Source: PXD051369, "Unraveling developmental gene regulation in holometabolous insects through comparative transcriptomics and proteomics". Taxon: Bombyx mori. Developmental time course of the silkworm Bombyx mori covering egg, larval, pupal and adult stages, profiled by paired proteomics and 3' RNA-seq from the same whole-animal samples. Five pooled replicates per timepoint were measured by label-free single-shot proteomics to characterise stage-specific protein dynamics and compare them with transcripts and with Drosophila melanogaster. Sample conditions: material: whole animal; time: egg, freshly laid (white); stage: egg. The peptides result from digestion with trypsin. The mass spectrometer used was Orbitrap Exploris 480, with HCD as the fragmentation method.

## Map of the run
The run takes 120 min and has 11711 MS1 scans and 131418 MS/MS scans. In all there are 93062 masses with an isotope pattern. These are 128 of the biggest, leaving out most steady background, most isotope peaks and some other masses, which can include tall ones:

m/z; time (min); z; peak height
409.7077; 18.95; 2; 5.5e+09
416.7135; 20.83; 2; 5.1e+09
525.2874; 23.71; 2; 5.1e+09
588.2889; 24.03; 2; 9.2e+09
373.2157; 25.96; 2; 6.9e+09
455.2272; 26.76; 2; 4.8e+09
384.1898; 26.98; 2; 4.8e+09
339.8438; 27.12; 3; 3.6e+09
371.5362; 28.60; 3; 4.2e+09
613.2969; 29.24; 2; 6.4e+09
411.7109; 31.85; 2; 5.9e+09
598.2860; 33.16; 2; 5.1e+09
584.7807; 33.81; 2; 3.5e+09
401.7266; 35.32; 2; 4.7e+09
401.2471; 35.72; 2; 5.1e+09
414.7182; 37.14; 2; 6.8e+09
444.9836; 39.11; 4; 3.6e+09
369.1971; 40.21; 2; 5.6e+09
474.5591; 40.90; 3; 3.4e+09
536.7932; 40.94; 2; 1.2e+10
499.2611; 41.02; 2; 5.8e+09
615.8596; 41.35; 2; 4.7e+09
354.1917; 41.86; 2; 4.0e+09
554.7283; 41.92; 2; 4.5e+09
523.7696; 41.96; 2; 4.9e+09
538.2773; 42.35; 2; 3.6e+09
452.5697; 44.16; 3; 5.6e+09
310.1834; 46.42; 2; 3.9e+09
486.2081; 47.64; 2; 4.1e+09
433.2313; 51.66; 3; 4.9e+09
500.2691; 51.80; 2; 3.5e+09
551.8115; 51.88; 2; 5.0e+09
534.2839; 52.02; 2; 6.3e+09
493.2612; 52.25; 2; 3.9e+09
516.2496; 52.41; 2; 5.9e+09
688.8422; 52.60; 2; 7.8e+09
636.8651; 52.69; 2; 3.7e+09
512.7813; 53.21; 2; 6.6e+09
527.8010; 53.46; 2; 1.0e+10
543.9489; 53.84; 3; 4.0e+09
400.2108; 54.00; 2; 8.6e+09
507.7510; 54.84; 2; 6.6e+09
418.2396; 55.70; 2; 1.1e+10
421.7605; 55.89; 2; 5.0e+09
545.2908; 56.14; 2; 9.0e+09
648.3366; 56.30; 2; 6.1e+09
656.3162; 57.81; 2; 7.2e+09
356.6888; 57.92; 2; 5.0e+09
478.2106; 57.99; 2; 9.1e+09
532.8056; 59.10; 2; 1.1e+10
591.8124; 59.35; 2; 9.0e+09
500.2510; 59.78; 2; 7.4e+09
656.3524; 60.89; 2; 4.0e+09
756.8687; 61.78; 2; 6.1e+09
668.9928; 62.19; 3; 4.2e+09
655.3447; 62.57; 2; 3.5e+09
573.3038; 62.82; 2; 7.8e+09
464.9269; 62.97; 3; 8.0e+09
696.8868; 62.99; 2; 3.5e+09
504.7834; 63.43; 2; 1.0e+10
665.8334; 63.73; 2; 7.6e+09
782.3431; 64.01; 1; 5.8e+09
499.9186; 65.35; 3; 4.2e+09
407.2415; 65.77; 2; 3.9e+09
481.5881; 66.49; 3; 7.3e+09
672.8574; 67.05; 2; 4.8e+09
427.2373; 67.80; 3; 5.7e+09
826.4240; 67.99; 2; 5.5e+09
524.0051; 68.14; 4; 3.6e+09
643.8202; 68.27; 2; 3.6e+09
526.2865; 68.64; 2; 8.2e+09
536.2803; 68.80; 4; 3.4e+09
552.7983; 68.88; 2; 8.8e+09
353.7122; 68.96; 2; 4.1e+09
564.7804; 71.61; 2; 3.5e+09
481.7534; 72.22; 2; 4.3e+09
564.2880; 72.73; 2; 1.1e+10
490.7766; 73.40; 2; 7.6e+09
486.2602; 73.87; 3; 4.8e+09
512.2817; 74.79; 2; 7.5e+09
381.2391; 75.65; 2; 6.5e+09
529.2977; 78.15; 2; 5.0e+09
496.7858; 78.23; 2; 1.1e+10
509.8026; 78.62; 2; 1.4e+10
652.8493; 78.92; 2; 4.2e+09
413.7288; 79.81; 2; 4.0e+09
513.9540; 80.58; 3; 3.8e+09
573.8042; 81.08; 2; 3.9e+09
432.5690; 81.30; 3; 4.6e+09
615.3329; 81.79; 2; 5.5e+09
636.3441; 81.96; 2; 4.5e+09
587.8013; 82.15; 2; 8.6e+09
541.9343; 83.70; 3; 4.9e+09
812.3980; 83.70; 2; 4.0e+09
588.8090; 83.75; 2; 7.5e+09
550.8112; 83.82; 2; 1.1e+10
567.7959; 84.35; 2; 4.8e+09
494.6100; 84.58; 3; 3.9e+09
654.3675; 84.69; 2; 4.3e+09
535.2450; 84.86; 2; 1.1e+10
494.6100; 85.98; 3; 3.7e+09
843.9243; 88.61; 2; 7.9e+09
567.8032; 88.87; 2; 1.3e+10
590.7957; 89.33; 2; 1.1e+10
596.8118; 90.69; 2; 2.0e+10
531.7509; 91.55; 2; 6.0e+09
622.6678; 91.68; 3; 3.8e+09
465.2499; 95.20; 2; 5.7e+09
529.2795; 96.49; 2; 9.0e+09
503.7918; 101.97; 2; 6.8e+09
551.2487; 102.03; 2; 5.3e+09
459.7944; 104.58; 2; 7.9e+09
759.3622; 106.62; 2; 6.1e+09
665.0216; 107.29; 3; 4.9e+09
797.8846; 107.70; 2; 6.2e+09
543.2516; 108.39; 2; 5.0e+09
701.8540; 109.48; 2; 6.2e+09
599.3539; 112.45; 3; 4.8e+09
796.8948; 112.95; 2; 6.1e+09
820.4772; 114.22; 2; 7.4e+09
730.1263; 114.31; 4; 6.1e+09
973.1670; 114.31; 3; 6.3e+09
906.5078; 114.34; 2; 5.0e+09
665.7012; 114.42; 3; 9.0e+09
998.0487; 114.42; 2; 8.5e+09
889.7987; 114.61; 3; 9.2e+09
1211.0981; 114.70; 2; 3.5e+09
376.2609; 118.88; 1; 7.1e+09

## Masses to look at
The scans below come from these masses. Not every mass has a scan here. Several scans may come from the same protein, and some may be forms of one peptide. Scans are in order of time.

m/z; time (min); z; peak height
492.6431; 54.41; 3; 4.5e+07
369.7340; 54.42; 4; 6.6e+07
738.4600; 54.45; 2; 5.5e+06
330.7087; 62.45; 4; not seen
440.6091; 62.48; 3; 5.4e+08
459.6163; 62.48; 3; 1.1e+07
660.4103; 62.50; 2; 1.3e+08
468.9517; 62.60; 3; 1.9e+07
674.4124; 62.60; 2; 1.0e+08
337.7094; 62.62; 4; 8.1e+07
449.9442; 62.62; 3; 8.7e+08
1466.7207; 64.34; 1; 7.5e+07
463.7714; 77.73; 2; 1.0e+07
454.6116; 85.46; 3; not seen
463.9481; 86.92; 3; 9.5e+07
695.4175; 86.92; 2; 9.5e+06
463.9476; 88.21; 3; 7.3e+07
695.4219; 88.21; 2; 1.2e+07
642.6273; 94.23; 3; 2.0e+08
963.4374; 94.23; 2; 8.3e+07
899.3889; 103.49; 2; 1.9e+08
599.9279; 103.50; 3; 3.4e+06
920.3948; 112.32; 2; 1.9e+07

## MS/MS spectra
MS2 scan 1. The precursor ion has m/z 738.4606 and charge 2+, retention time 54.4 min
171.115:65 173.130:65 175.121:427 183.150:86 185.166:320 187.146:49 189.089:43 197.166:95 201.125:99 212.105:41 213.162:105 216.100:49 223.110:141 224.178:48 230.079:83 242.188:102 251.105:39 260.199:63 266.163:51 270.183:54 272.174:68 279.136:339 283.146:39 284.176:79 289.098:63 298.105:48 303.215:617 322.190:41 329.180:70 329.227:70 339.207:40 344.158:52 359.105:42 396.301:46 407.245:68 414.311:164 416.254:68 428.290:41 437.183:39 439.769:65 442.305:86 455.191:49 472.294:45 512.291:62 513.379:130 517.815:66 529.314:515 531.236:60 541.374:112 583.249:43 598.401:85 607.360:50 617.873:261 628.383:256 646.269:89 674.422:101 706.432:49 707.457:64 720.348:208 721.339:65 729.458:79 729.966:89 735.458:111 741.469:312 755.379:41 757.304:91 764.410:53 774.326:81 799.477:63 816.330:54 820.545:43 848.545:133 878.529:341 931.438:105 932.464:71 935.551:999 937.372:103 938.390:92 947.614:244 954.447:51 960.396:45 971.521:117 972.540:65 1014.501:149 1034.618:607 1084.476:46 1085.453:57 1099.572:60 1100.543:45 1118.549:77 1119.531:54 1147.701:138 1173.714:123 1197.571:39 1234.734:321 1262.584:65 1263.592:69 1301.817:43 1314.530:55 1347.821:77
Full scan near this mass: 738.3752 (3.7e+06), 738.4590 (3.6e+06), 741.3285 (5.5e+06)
Fragment matches:
  175.121 y1 +R
  303.215 y2 +K
  529.314 y4 +PE
  628.383 y5 +V
  741.469 y6 +L
  878.529 y7 +H
  439.769 y7++
  935.551 y8 +G
  1034.618 y9 +V
  517.815 y9++
  1147.701 y10 +I
  1234.734 y11 +S
  617.873 y11++
  1347.821 y12 +L
  674.422 y12++
  242.188 b2 +KL
  442.305 b4 +SI
  541.374 b5 +V
  598.401 b6 +G
  735.458 b7 +H
  848.545 b8 +L
  947.614 b9 +V
  1173.714 b11 +PE
  1301.817 b12 +K
  512.291 y4-NH3
  224.178 b2-H2O
  414.311 a4
  513.379 a5
  820.545 a8
  729.458 p-H2O++
  173.130 internal LS-CO
  185.166 internal IV-CO
  201.125 internal LS
  213.162 internal IV
  270.183 internal IVG
  407.245 internal IVGH
  729.966 p-H2O++ M+1
Assignment: KLSIVGHLVPEKR (99%)
From: Apolipophorins (A0A8R2AKU9)

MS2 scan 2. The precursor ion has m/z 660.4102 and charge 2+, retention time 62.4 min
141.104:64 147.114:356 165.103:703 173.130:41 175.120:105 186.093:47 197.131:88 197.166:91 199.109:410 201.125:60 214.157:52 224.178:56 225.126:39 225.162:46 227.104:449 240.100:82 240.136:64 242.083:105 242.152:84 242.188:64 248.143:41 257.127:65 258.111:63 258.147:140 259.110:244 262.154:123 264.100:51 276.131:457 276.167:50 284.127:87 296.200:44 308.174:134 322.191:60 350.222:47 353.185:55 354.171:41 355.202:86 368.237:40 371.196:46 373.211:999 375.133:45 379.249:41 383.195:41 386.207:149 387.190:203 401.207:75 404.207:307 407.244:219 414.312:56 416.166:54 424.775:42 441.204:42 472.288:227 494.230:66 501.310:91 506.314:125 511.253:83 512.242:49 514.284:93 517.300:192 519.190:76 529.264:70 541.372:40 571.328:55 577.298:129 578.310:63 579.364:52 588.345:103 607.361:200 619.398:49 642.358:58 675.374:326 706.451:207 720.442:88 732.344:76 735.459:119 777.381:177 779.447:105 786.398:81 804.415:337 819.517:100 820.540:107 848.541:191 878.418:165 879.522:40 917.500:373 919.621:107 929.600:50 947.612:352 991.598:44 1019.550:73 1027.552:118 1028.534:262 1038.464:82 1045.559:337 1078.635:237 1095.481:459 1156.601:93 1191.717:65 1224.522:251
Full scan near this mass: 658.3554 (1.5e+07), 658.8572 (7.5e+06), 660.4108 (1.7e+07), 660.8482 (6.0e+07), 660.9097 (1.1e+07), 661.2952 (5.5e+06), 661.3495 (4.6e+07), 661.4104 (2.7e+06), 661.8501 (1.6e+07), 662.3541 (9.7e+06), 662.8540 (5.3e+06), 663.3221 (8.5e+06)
Against scan 1, this peptide measures about 156.10 Da lighter. Recurring here: that scan's b2, b5, b7, b8 and b9. Moved by the same mass: scan 1's y2 to 147.114 (y1 here), y4 to 373.211 (y3 here), y8 to 779.447 (y7 here), y10 to 991.598 (y9 here), y11 to 1078.635 (y10 here).
Fragment matches:
  147.114 y1 +K
  373.211 y3 +PE
  779.447 y7
  991.598 y9 +IV
  1078.635 y10 +S
  1191.717 y11 +L
  242.188 b2 +KL
  541.372 b5 +SIV
  735.459 b7 +GH
  848.541 b8 +L
  424.775 b8++
  947.612 b9 +V
  258.147 y2-H2O
  355.202 y3-H2O
  224.178 b2-H2O
  225.162 b2-NH3
  929.600 b9-H2O
  919.621 a9
  308.174 internal GHL
  350.222 internal HLV
  407.244 internal IVGH
Assignment: KLSIVGHLVPEK (99%)
From: Apolipophorins (A0A8R2AKU9)
Probable second peptide in the scan: FQQLESAIQEK (2+, m/z 660.85): y4 517.300, y6 675.374, y7 804.415, y8 917.500, y9 1045.559

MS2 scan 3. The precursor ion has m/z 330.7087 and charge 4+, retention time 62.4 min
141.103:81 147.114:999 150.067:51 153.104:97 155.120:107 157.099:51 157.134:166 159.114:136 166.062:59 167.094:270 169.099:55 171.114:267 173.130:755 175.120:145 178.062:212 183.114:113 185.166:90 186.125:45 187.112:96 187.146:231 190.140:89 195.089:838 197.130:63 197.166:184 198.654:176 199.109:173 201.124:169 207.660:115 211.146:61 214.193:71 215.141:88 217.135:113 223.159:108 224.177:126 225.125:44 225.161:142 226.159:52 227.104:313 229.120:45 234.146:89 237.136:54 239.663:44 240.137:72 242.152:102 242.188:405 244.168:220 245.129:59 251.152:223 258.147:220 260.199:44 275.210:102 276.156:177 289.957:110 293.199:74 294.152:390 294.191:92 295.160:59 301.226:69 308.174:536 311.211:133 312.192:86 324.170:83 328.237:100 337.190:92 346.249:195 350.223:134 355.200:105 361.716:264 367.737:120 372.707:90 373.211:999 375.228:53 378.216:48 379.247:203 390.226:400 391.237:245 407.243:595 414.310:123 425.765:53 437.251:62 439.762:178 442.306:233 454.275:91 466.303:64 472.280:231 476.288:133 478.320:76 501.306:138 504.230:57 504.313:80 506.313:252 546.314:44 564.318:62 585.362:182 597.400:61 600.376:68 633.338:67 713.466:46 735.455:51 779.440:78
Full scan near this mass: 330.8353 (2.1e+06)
The same neutral mass as scan 2, at another charge and at about the same time. The peaks in common include scan 2's b2, b7, y1, y3 and y7.
Fragment matches:
  147.114 y1 +K
  276.156 y2 +E
  373.211 y3 +P
  187.112 y3++
  472.280 y4 +V
  585.362 y5 +L
  361.716 y6++ +H
  779.440 y7 +G
  390.226 y7++
  439.762 y8++ +V
  242.188 b2 +KL
  442.306 b4 +SI
  735.455 b7 +VGH
  258.147 y2-H2O
  355.200 y3-H2O
  224.177 b2-H2O
  225.161 b2-NH3
  311.211 b3-H2O
  312.192 b3-NH3
  214.193 a2
  301.226 a3
  414.310 a4
  308.174 internal GHL
  350.223 internal HLV
  407.243 internal IVGH
Assignment: KLSIVGHLVPEK (99%)
From: Apolipophorins (A0A8R2AKU9)

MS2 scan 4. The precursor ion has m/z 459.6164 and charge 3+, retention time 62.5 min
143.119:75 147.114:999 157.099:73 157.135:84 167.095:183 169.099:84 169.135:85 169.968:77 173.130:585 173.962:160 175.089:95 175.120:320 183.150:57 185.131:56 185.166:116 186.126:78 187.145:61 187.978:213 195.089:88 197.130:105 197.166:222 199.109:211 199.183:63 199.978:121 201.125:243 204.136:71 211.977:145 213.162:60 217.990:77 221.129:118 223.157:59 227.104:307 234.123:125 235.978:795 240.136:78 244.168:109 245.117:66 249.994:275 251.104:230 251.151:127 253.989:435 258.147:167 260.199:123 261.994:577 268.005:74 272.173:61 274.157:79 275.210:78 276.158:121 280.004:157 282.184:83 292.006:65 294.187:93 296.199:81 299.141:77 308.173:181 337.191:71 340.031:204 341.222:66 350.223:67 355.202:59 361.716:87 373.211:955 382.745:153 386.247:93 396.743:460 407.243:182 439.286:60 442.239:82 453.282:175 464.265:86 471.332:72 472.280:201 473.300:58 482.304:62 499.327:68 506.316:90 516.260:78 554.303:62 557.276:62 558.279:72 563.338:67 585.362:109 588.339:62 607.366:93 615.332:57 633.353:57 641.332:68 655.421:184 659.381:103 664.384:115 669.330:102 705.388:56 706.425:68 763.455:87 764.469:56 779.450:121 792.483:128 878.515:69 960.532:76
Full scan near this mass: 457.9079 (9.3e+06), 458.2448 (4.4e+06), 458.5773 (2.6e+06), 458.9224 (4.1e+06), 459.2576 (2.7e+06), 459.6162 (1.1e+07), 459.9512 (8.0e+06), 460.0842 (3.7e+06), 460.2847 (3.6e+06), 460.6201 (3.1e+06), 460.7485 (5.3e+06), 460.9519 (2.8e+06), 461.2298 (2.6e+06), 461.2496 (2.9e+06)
Against scan 2, this peptide measures about 57.02 Da heavier. Recurring here: scan 2's y1, y3 and y7. Shifted by that mass, divided by the ion's charge: scan 2's b7 to 792.483, b8++ to 453.282.
Fragment matches:
  147.114 y1 +K
  276.158 y2 +E
  373.211 y3 +P
  472.280 y4 +V
  585.362 y5 +L
  361.716 y6++ +H
  779.450 y7 +G
  878.515 y8 +V
  386.247 b3 +K(cam)LS
  499.327 b4 +I
  655.421 b6 +VG
  792.483 b7 +H
  396.743 b7++
  453.282 b8++ +L
  258.147 y2-H2O
  355.202 y3-H2O
  282.184 b2-NH3
  482.304 b4-NH3
  471.332 a4
  308.173 internal GHL
  350.223 internal HLV
  407.243 internal IVGH
Assignment: K(cam)LSIVGHLVPEK (65%) / (cam)-KLSIVGHLVPEK (20%)
The fragments leave the site open.
From: Apolipophorins (A0A8R2AKU9)

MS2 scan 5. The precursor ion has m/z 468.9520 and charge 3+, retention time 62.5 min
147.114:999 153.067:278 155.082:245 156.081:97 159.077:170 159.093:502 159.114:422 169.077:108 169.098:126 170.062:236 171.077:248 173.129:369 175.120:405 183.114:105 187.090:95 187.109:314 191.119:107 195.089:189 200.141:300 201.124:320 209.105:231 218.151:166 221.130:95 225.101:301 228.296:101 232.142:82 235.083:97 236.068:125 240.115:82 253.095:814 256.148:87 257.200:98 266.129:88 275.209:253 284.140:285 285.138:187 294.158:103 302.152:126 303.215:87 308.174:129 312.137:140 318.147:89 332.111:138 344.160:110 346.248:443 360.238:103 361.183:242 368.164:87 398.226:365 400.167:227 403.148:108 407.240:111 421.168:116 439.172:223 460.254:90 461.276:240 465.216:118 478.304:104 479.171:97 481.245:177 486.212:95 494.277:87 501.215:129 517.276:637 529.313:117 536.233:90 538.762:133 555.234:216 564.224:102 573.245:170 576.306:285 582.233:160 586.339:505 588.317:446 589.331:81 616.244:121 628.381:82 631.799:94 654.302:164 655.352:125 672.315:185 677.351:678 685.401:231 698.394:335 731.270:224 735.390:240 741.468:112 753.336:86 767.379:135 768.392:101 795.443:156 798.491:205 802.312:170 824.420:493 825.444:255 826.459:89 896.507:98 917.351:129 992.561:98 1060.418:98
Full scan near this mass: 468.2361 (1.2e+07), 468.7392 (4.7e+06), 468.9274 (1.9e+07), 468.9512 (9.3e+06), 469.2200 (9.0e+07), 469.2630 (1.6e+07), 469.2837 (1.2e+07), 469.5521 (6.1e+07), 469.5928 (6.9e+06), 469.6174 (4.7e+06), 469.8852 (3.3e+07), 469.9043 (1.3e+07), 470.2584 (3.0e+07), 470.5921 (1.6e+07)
Fragment matches:
  175.120 y1 +R
  360.238 y2 +K(cam)
  586.339 y4 +PE
  685.401 y5 +V
  798.491 y6 +L
  992.561 y8 +GH
  201.124 b2 +LS
  183.114 b2-H2O
  173.129 a2
Assignment: LSIVGHLVPEK(cam)R (35%) / something else (65%)
From: Apolipophorins (A0A8R2AKU9), if the peptide is right

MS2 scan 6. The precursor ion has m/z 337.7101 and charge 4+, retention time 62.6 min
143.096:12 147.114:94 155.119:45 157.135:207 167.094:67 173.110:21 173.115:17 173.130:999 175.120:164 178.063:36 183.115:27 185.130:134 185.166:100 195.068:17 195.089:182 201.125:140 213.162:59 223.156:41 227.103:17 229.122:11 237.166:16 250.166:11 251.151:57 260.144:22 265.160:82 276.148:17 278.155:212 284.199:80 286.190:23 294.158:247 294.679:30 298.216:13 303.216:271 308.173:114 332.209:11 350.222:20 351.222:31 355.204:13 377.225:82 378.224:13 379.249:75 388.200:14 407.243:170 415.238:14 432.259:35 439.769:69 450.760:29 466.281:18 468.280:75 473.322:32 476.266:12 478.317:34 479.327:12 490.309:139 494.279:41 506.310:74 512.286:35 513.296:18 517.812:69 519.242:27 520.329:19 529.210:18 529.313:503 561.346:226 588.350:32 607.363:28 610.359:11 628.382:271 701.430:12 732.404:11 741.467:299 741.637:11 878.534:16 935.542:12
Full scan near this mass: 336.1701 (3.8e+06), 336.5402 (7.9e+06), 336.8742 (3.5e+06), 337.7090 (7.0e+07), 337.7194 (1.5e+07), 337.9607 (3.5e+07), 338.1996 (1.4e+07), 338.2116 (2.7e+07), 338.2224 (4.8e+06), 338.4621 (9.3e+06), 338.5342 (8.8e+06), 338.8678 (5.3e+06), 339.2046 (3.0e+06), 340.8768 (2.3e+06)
Relative to scan 1, the neutral mass is about 128.10 Da lighter. Shared peaks include scan 1's y2, y4, y5, y6, y7, y7++, y8 and y9++. Moved by the same mass: scan 1's b7 to 607.363 (b6 here).
Fragment matches:
  175.120 y1 +R
  303.216 y2 +K
  432.259 y3 +E
  529.313 y4 +P
  265.160 y4++
  628.382 y5 +V
  741.467 y6 +L
  878.534 y7 +H
  439.769 y7++
  935.542 y8 +G
  468.280 y8++
  517.812 y9++ +V
  201.125 b2 +LS
  607.363 b6
  286.190 y2-NH3
  512.286 y4-NH3
  183.115 b2-H2O
  173.130 a2
  167.094 internal GH-CO
  185.166 internal IV-CO
  195.089 internal GH
  213.162 internal IV
  223.156 internal HL-CO
  227.103 internal PE
  251.151 internal HL
  294.158 internal VGH
  308.173 internal GHL
  350.222 internal HLV
  407.243 internal IVGH
Assignment: LSIVGHLVPEKR (99%)
From: Apolipophorins (A0A8R2AKU9)

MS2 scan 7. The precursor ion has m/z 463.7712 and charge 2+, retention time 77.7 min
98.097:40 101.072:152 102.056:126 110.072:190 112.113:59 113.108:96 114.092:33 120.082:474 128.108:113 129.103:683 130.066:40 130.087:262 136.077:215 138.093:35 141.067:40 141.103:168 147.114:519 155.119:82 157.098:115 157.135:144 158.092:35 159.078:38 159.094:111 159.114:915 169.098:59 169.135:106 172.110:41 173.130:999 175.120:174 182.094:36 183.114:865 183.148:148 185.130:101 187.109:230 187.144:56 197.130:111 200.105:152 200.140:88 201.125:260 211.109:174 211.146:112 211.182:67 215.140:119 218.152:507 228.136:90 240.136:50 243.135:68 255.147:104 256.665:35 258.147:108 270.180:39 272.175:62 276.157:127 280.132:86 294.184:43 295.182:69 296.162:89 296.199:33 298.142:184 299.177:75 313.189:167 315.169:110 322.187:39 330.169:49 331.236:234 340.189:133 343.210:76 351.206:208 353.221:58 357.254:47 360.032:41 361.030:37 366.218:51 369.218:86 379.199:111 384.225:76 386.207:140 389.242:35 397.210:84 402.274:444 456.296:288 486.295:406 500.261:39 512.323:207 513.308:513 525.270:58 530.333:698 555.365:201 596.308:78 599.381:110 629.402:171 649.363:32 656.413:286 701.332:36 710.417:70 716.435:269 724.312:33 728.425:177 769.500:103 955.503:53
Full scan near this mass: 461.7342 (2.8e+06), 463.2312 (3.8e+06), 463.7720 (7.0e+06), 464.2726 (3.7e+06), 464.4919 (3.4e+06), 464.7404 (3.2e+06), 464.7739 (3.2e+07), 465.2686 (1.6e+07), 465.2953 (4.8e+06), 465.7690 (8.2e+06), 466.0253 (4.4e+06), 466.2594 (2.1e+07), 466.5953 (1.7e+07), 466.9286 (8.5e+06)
Fragment matches:
  147.114 y1 +K
  218.152 y2 +A
  331.236 y3 +L
  402.274 y4 +A
  530.333 y5 +Q
  629.402 y6 +V
  716.435 y7 +S
  211.109 b2 +(pyro)-EV
  298.142 b3 +S
  397.210 b4 +V
  525.270 b5 +Q
  596.308 b6 +A
  129.103 y1-H2O
  130.087 y1-NH3
  200.140 y2-H2O
  201.125 y2-NH3
  513.308 y5-NH3
  280.132 b3-H2O
  379.199 b4-H2O
  183.114 a2
  369.218 a4
  313.189 internal QAL
  315.169 internal SVQ
  384.225 internal QALA
  386.207 internal SVQA
  101.072 imm Q
  102.056 imm E
Assignment: (pyro)-EVSVQALAK (75%) / something else (25%)
From: Apolipophorins (A0A8R2AKU9), if the peptide is right

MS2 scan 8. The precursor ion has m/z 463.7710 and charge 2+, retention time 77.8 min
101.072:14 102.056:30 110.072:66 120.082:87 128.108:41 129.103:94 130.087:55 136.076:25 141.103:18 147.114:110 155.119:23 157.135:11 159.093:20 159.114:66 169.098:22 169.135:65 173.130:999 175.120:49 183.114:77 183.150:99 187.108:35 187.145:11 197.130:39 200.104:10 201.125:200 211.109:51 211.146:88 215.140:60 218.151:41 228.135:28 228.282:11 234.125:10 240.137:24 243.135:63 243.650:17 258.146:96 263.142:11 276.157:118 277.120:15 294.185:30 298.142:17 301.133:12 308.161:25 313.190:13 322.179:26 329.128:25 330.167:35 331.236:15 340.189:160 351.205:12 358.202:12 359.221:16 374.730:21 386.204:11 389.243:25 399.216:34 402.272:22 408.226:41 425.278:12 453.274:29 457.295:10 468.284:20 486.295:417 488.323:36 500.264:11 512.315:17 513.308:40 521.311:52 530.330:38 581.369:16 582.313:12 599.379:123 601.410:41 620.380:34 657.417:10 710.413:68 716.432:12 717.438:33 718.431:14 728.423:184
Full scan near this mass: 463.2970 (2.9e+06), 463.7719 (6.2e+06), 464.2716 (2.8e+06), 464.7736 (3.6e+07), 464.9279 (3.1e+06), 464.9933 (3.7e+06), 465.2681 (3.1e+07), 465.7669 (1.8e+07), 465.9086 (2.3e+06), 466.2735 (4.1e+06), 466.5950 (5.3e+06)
Fragment matches:
  147.114 y1 +K
  218.151 y2 +A
  331.236 y3 +L
  402.272 y4 +A
  530.330 y5 +Q
  716.432 y7 +SV
  211.109 b2 +(pyro)-EV
  298.142 b3 +S
  129.103 y1-H2O
  130.087 y1-NH3
  201.125 y2-NH3
  513.308 y5-NH3
  183.114 a2
  101.072 imm Q
  102.056 imm E
Assignment: (pyro)-EVSVQALAK (40%) / something else (60%)
From: Apolipophorins (A0A8R2AKU9), if the peptide is right

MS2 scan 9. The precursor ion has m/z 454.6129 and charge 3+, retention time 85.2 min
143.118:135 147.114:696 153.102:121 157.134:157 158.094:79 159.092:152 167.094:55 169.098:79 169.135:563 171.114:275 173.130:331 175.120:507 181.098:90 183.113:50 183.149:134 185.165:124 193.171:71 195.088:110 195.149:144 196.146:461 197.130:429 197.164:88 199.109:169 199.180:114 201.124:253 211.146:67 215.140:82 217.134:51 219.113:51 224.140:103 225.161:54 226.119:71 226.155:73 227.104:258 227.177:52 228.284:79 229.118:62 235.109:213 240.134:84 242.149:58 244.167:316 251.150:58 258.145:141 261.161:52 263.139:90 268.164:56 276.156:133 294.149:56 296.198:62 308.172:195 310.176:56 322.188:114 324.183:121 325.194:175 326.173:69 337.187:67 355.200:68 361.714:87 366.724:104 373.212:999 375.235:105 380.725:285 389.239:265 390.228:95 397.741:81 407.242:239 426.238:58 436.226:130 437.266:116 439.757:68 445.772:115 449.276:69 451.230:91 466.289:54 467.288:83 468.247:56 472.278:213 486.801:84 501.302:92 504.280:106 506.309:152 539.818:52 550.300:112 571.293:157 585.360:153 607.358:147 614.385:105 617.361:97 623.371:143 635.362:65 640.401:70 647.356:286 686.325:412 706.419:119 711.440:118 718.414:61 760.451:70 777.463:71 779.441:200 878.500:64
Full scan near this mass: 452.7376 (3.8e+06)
Compared with scan 2, this peptide measures about 42.01 Da heavier. Shared peaks include that scan's y1, y3 and y7. Moved by the same mass, divided by the ion's charge: scan 2's b7 to 777.463, b8++ to 445.772.
Fragment matches:
  147.114 y1 +K
  276.156 y2 +E
  373.212 y3 +P
  472.278 y4 +V
  585.360 y5 +L
  361.714 y6++ +H
  779.441 y7 +G
  390.228 y7++
  878.500 y8 +V
  439.757 y8++
  539.818 y10++ +SI
  171.114 b1 +(ac)-K
  640.401 b6
  777.463 b7 +H
  389.239 b7++
  445.772 b8++ +L
  258.145 y2-H2O
  355.200 y3-H2O
  467.288 b4-NH3
  623.371 b6-NH3
  380.725 b7-NH3++
  437.266 b8-NH3++
  486.801 b9-NH3++
  143.118 a1
  308.172 internal GHL
  326.173 internal VPE
  407.242 internal IVGH
Assignment: (ac)-KLSIVGHLVPEK (85%) / something else (15%)
From: Apolipophorins (A0A8R2AKU9)

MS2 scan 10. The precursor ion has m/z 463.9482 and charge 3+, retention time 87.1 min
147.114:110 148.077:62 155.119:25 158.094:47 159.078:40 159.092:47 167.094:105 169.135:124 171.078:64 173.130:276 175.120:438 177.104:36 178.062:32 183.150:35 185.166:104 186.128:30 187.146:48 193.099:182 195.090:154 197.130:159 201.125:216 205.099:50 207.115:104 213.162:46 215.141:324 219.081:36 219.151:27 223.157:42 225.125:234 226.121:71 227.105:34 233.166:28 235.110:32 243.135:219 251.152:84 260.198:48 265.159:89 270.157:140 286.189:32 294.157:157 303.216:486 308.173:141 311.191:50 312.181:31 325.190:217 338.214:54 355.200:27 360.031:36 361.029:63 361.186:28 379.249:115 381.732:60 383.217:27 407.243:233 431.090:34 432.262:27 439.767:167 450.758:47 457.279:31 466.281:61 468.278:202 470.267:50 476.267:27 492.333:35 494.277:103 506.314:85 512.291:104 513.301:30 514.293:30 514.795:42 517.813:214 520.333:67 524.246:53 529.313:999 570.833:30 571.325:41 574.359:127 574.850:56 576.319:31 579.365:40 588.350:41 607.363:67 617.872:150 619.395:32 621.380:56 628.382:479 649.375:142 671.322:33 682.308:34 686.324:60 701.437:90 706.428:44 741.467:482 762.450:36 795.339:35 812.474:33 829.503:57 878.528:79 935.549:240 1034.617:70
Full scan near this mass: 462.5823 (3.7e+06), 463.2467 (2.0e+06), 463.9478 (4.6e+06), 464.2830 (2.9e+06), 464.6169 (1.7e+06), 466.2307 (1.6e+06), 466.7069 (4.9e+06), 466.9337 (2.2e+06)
Against scan 6, the neutral mass is about 42.01 Da heavier. The peaks in common include that scan's y4++, y5, y6, y7, y7++, y8, y8++ and y9++. Moved by the same mass: that scan's b2 to 243.135, b6 to 649.375.
Fragment matches:
  175.120 y1 +R
  303.216 y2 +K
  432.262 y3 +E
  529.313 y4 +P
  265.159 y4++
  628.382 y5 +V
  741.467 y6 +L
  878.528 y7 +H
  439.767 y7++
  935.549 y8 +G
  468.278 y8++
  1034.617 y9 +V
  517.813 y9++
  574.359 y10++ +I
  617.872 y11++ +S
  243.135 b2 +(ac)-LS
  649.375 b6
  325.190 b6++
  762.450 b7 +L
  381.732 b7++
  158.094 y1-NH3
  286.189 y2-NH3
  512.291 y4-NH3
  225.125 b2-H2O
  215.141 a2
  621.380 a6
  167.094 internal GH-CO
  169.135 internal VP-CO
  173.130 internal SI-CO
  185.166 internal IV-CO
  195.090 internal GH
  197.130 internal VP
  201.125 internal SI
  213.162 internal IV
  223.157 internal HL-CO
  227.105 internal PE
  251.152 internal HL
  294.157 internal VGH
  308.173 internal GHL
  355.200 internal PEK
  407.243 internal IVGH
Assignment: (ac)-LSIVGHLVPEKR (85%) / something else (15%)
From: Apolipophorins (A0A8R2AKU9)

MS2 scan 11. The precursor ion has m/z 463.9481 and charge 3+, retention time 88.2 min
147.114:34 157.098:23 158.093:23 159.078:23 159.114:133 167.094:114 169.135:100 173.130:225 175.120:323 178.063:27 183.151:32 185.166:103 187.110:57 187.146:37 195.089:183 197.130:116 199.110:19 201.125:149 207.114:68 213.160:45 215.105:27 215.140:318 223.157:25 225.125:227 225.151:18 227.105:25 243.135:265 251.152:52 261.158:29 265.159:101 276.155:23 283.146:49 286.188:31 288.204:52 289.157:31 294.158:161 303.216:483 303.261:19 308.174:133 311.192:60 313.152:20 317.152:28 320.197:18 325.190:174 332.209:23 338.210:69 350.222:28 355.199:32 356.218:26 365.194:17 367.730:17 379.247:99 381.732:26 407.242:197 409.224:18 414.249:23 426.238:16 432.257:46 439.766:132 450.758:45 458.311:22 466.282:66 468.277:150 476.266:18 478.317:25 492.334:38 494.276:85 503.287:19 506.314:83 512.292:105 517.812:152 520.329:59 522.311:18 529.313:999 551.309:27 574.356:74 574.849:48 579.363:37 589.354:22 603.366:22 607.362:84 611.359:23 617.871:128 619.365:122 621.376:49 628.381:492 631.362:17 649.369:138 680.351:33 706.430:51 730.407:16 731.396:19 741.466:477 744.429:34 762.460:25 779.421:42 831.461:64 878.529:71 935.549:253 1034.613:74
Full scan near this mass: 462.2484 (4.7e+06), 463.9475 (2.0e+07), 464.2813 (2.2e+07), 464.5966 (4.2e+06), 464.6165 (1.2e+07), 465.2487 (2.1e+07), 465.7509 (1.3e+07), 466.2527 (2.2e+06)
The same precursor as scan 10. Recurring here: that scan's y7, y7++, y8, y8++, y9, y9++, y10++ and y11++.
Fragment matches:
  175.120 y1 +R
  303.216 y2 +K
  432.257 y3 +E
  529.313 y4 +P
  265.159 y4++
  628.381 y5 +V
  741.466 y6 +L
  878.529 y7 +H
  439.766 y7++
  935.549 y8 +G
  468.277 y8++
  1034.613 y9 +V
  517.812 y9++
  574.356 y10++ +I
  617.871 y11++ +S
  243.135 b2 +(ac)-LS
  356.218 b3 +I
  649.369 b6 +VGH
  325.190 b6++
  762.460 b7 +L
  381.732 b7++
  158.093 y1-NH3
  286.188 y2-NH3
  414.249 y3-H2O
  512.292 y4-NH3
  611.359 y5-NH3
  225.125 b2-H2O
  338.210 b3-H2O
  631.362 b6-H2O
  215.140 a2
  621.376 a6
  157.098 internal VG
  167.094 internal GH-CO
  169.135 internal VP-CO
  173.130 internal SI-CO
  185.166 internal IV-CO
  195.089 internal GH
  197.130 internal VP
  199.110 internal PE-CO
  201.125 internal SI
  213.160 internal IV
  223.157 internal HL-CO
  227.105 internal PE
  251.152 internal HL
  294.158 internal VGH
  308.174 internal GHL
  350.222 internal HLV
  355.199 internal PEK
  407.242 internal IVGH
Assignment: (ac)-LSIVGHLVPEKR (90%)
From: Apolipophorins (A0A8R2AKU9)

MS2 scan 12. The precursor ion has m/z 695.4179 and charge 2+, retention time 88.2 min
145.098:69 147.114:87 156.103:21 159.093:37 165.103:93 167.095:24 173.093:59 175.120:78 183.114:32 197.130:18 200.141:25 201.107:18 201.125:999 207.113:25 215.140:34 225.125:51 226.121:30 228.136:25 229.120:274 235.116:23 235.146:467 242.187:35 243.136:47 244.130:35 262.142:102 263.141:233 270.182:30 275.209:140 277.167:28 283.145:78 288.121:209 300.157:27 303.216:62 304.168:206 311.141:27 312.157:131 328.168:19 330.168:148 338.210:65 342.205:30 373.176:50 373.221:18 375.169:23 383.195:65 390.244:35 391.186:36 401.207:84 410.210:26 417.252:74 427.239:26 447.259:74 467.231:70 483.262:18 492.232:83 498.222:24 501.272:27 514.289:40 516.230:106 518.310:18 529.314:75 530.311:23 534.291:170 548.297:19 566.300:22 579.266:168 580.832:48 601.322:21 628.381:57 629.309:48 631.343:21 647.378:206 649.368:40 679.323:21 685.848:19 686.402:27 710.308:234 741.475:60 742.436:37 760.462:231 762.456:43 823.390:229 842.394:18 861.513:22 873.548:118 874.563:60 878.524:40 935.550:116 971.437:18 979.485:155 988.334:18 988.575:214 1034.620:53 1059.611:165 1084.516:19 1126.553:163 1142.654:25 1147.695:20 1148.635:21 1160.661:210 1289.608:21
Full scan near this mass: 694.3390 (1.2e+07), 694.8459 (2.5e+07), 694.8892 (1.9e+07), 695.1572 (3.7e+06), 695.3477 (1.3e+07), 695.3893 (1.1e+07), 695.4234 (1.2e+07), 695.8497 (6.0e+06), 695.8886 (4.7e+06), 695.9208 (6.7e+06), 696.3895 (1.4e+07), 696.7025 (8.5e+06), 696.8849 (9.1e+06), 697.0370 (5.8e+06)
Fragment matches:
  175.120 y1 +R
  303.216 y2 +K
  529.314 y4 +PE
  628.381 y5 +V
  741.475 y6 +L
  878.524 y7 +H
  935.550 y8 +G
  1034.620 y9 +V
  1147.695 y10 +I
  156.103 b1 +(ac)-L
  243.136 b2 +S
  649.368 b6
  762.456 b7 +L
  225.125 b2-H2O
  338.210 b3-H2O
  215.140 a2
Assignment: (ac)-LSIVGHLVPEKR (40%) / something else (60%)
From: Apolipophorins (A0A8R2AKU9), if the peptide is right

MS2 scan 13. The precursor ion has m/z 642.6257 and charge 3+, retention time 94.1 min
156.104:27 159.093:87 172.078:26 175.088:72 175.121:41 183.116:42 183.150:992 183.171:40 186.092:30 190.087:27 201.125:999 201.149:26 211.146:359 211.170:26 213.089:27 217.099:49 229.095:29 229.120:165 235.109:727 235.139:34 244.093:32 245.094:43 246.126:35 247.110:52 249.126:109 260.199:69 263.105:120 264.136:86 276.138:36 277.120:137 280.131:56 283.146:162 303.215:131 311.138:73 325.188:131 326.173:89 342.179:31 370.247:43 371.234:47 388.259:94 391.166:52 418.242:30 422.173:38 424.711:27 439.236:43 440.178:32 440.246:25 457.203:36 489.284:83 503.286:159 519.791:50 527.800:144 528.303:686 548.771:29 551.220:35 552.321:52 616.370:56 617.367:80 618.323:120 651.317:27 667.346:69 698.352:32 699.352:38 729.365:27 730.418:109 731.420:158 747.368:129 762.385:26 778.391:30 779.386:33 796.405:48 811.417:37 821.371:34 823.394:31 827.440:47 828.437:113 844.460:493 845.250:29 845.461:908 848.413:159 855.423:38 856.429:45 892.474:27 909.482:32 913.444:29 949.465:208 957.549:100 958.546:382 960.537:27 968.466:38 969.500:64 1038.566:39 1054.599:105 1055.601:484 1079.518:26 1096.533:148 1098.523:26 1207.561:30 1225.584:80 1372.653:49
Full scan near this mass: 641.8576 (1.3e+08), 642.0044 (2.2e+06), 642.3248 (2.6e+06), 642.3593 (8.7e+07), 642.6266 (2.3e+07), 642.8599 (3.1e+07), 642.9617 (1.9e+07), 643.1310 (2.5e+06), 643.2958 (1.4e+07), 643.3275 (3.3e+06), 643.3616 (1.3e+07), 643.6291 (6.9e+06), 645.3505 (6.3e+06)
Fragment matches:
  303.215 y2 +RK
  418.242 y3 +D
  489.284 y4 +A
  618.323 y5 +E
  747.368 y6 +E
  848.413 y7 +T
  424.711 y7++
  949.465 y8 +T
  1096.533 y9 +F
  548.771 y9++
  1225.584 y10 +E
  1372.653 y11 +F
  263.105 b2 +DF
  391.166 b3 +Q
  729.365 y6-H2O
  1079.518 y9-NH3
  1207.561 y10-H2O
  823.394 y13-H2O++
  245.094 b2-H2O
  235.109 a2
Assignment: DFQYFEFTTEEADRK (99%)
From: Apolipophorins (A0A8R2AKU9)

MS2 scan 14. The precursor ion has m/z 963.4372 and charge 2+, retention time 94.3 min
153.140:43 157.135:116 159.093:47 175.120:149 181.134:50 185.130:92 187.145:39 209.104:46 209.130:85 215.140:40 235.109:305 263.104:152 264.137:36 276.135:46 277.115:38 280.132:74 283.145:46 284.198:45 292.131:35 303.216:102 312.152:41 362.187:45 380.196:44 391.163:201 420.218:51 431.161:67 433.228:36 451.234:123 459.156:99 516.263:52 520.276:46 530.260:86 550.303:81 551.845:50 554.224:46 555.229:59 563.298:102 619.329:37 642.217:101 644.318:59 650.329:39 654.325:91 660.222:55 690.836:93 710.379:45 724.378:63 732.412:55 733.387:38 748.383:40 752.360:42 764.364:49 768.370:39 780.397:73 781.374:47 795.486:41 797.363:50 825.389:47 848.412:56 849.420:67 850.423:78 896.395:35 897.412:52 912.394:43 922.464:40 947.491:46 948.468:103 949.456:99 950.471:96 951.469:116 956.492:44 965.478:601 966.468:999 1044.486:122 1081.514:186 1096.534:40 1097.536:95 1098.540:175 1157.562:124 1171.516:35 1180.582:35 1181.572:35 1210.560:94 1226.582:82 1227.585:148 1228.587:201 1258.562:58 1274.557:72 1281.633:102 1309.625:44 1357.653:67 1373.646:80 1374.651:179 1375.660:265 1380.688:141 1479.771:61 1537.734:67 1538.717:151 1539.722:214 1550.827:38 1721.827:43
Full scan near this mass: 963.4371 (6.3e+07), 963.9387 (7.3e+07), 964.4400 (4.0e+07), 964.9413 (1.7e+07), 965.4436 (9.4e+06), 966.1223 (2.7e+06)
Same neutral mass as scan 13, in a different charge state and at about the same time. Shared peaks include scan 13's b2, b3, y2, y7, y8 and y9.
Fragment matches:
  303.216 y2 +RK
  848.412 y7
  949.456 y8 +T
  1096.534 y9 +F
  263.104 b2 +DF
  391.163 b3 +Q
  554.224 b4 +Y
  897.412 y14-NH3++
  235.109 a2
Assignment: DFQYFEFTTEEADRK (90%)
From: Apolipophorins (A0A8R2AKU9)

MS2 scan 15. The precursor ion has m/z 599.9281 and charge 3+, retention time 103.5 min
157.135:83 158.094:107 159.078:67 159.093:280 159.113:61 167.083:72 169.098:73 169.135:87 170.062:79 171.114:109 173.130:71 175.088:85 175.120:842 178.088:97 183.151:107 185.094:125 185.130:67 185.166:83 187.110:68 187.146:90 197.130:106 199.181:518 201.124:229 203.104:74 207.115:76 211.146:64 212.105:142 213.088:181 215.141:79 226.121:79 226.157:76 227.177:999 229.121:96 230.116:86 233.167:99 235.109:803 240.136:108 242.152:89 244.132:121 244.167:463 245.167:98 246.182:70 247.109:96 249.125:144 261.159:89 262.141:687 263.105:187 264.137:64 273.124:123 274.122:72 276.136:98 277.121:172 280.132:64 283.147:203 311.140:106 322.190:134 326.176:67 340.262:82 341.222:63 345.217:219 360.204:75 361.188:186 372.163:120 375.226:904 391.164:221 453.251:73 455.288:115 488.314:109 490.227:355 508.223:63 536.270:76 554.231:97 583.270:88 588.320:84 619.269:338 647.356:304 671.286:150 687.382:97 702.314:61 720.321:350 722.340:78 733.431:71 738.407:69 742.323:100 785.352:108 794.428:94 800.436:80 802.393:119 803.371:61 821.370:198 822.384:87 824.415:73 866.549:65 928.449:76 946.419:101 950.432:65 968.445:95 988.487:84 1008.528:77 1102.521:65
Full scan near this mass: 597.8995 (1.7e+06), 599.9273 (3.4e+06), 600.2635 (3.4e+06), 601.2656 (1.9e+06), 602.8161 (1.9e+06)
Relative to scan 13, the neutral mass is about 128.09 Da lighter. Shared peaks include that scan's b2 and b3. Moved by the same mass: that scan's y2 to 175.120 (y1 here), y4 to 361.188 (y3 here), y5 to 490.227 (y4 here), y6 to 619.269 (y5 here), y7 to 720.321 (y6 here).
Fragment matches:
  175.120 y1 +R
  361.188 y3 +AD
  490.227 y4 +E
  619.269 y5 +E
  720.321 y6 +T
  821.370 y7 +T
  968.445 y8 +F
  263.105 b2 +DF
  391.164 b3 +Q
  554.231 b4 +Y
  158.094 y1-NH3
  273.124 y2-NH3
  702.314 y6-H2O
  803.371 y7-H2O
  950.432 y8-H2O
  235.109 a2
Assignment: DFQYFEFTTEEADR (99%)
From: Apolipophorins (A0A8R2AKU9)

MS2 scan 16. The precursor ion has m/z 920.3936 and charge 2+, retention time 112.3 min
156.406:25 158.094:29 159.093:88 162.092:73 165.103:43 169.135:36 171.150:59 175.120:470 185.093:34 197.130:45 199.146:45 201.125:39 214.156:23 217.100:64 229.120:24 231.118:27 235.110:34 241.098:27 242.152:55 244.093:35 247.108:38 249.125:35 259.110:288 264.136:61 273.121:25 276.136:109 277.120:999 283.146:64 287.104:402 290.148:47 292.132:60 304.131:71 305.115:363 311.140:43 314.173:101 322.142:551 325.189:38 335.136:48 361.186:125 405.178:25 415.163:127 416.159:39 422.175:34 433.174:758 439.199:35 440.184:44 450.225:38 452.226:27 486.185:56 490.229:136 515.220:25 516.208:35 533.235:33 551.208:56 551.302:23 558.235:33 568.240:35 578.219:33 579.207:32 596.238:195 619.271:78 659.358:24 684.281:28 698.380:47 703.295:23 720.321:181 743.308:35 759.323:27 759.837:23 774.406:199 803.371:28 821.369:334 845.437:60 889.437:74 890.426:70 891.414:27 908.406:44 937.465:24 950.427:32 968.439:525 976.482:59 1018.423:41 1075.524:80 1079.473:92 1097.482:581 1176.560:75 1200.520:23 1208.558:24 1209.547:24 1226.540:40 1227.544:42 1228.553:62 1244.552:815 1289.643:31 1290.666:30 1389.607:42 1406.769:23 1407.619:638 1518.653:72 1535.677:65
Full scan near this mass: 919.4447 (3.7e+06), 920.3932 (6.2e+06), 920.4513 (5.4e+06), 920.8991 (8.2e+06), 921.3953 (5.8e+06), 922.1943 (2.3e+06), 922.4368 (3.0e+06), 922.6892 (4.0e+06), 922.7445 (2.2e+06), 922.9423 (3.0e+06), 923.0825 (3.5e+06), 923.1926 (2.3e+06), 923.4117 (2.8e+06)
Compared with scan 15, this peptide measures about 42.01 Da heavier. Recurring here: that scan's y1, y3, y4, y5, y6, y7 and y8. Moved by the same mass: scan 15's b2 to 305.115, b3 to 433.174, b4 to 596.238.
Fragment matches:
  175.120 y1 +R
  290.148 y2 +D
  361.186 y3 +A
  490.229 y4 +E
  619.271 y5 +E
  720.321 y6 +T
  821.369 y7 +T
  968.439 y8 +F
  1097.482 y9 +E
  1244.552 y10 +F
  1407.619 y11 +Y
  1535.677 y12 +Q
  305.115 b2 +(ac)-DF
  433.174 b3 +Q
  596.238 b4 +Y
  743.308 b5 +F
  158.094 y1-NH3
  273.121 y2-NH3
  703.295 y6-NH3
  950.427 y8-H2O
  1079.473 y9-H2O
  1226.540 y10-H2O
  1389.607 y11-H2O
  1518.653 y12-NH3
  287.104 b2-H2O
  415.163 b3-H2O
  579.207 b4-NH3
  277.120 a2
  405.178 a3
  568.240 a4
  249.125 internal FT
  264.136 internal QY-CO
  276.136 internal FQ
  283.146 internal YF-CO
  292.132 internal QY
  311.140 internal YF
  422.175 internal YFE-H2O
  439.199 internal FQY
  440.184 internal YFE
  1227.544 y10-H2O M+1
  1228.553 y10-H2O M+2
Assignment: (ac)-DFQYFEFTTEEADR (70%) / something else (30%)
From: Apolipophorins (A0A8R2AKU9), if the peptide is right

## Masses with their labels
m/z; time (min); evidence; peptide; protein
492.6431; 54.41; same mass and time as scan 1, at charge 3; KLSIVGHLVPEKR; Apolipophorins (A0A8R2AKU9)
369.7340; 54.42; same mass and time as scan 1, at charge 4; KLSIVGHLVPEKR; Apolipophorins (A0A8R2AKU9)
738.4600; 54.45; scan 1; KLSIVGHLVPEKR; Apolipophorins (A0A8R2AKU9)
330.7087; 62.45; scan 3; KLSIVGHLVPEK; Apolipophorins (A0A8R2AKU9)
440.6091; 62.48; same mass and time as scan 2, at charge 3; KLSIVGHLVPEK; Apolipophorins (A0A8R2AKU9)
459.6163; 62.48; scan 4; K(cam)LSIVGHLVPEK (site uncertain); Apolipophorins (A0A8R2AKU9)
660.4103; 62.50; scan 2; KLSIVGHLVPEK; Apolipophorins (A0A8R2AKU9)
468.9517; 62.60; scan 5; LSIVGHLVPEK(cam)R (only a guess); Apolipophorins (A0A8R2AKU9), if the peptide is right
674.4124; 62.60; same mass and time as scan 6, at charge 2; LSIVGHLVPEKR; Apolipophorins (A0A8R2AKU9)
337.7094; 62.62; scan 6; LSIVGHLVPEKR; Apolipophorins (A0A8R2AKU9)
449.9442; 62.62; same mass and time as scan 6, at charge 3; LSIVGHLVPEKR; Apolipophorins (A0A8R2AKU9)
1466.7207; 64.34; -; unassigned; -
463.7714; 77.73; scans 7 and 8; (pyro)-EVSVQALAK (uncertain); Apolipophorins (A0A8R2AKU9), if the peptide is right
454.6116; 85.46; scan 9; (ac)-KLSIVGHLVPEK; Apolipophorins (A0A8R2AKU9)
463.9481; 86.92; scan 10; (ac)-LSIVGHLVPEKR; Apolipophorins (A0A8R2AKU9)
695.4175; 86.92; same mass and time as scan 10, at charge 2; (ac)-LSIVGHLVPEKR; Apolipophorins (A0A8R2AKU9)
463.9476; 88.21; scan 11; (ac)-LSIVGHLVPEKR; Apolipophorins (A0A8R2AKU9)
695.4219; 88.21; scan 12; (ac)-LSIVGHLVPEKR (only a guess); Apolipophorins (A0A8R2AKU9), if the peptide is right
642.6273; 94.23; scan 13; DFQYFEFTTEEADRK; Apolipophorins (A0A8R2AKU9)
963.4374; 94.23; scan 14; DFQYFEFTTEEADRK; Apolipophorins (A0A8R2AKU9)
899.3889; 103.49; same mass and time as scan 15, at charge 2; DFQYFEFTTEEADR; Apolipophorins (A0A8R2AKU9)
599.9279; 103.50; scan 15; DFQYFEFTTEEADR; Apolipophorins (A0A8R2AKU9)
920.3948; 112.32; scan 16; (ac)-DFQYFEFTTEEADR (uncertain); Apolipophorins (A0A8R2AKU9), if the peptide is right

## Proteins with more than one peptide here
- Scans 1, 2, 3, 4, 6, 9, 10, 11, 13, 14 and 15: 5 peptides of Apolipophorins (A0A8R2AKU9). These scans cover residues 2317-2343 of its 3314 residues. Scans 5, 7, 8, 12 and 16 may belong here too.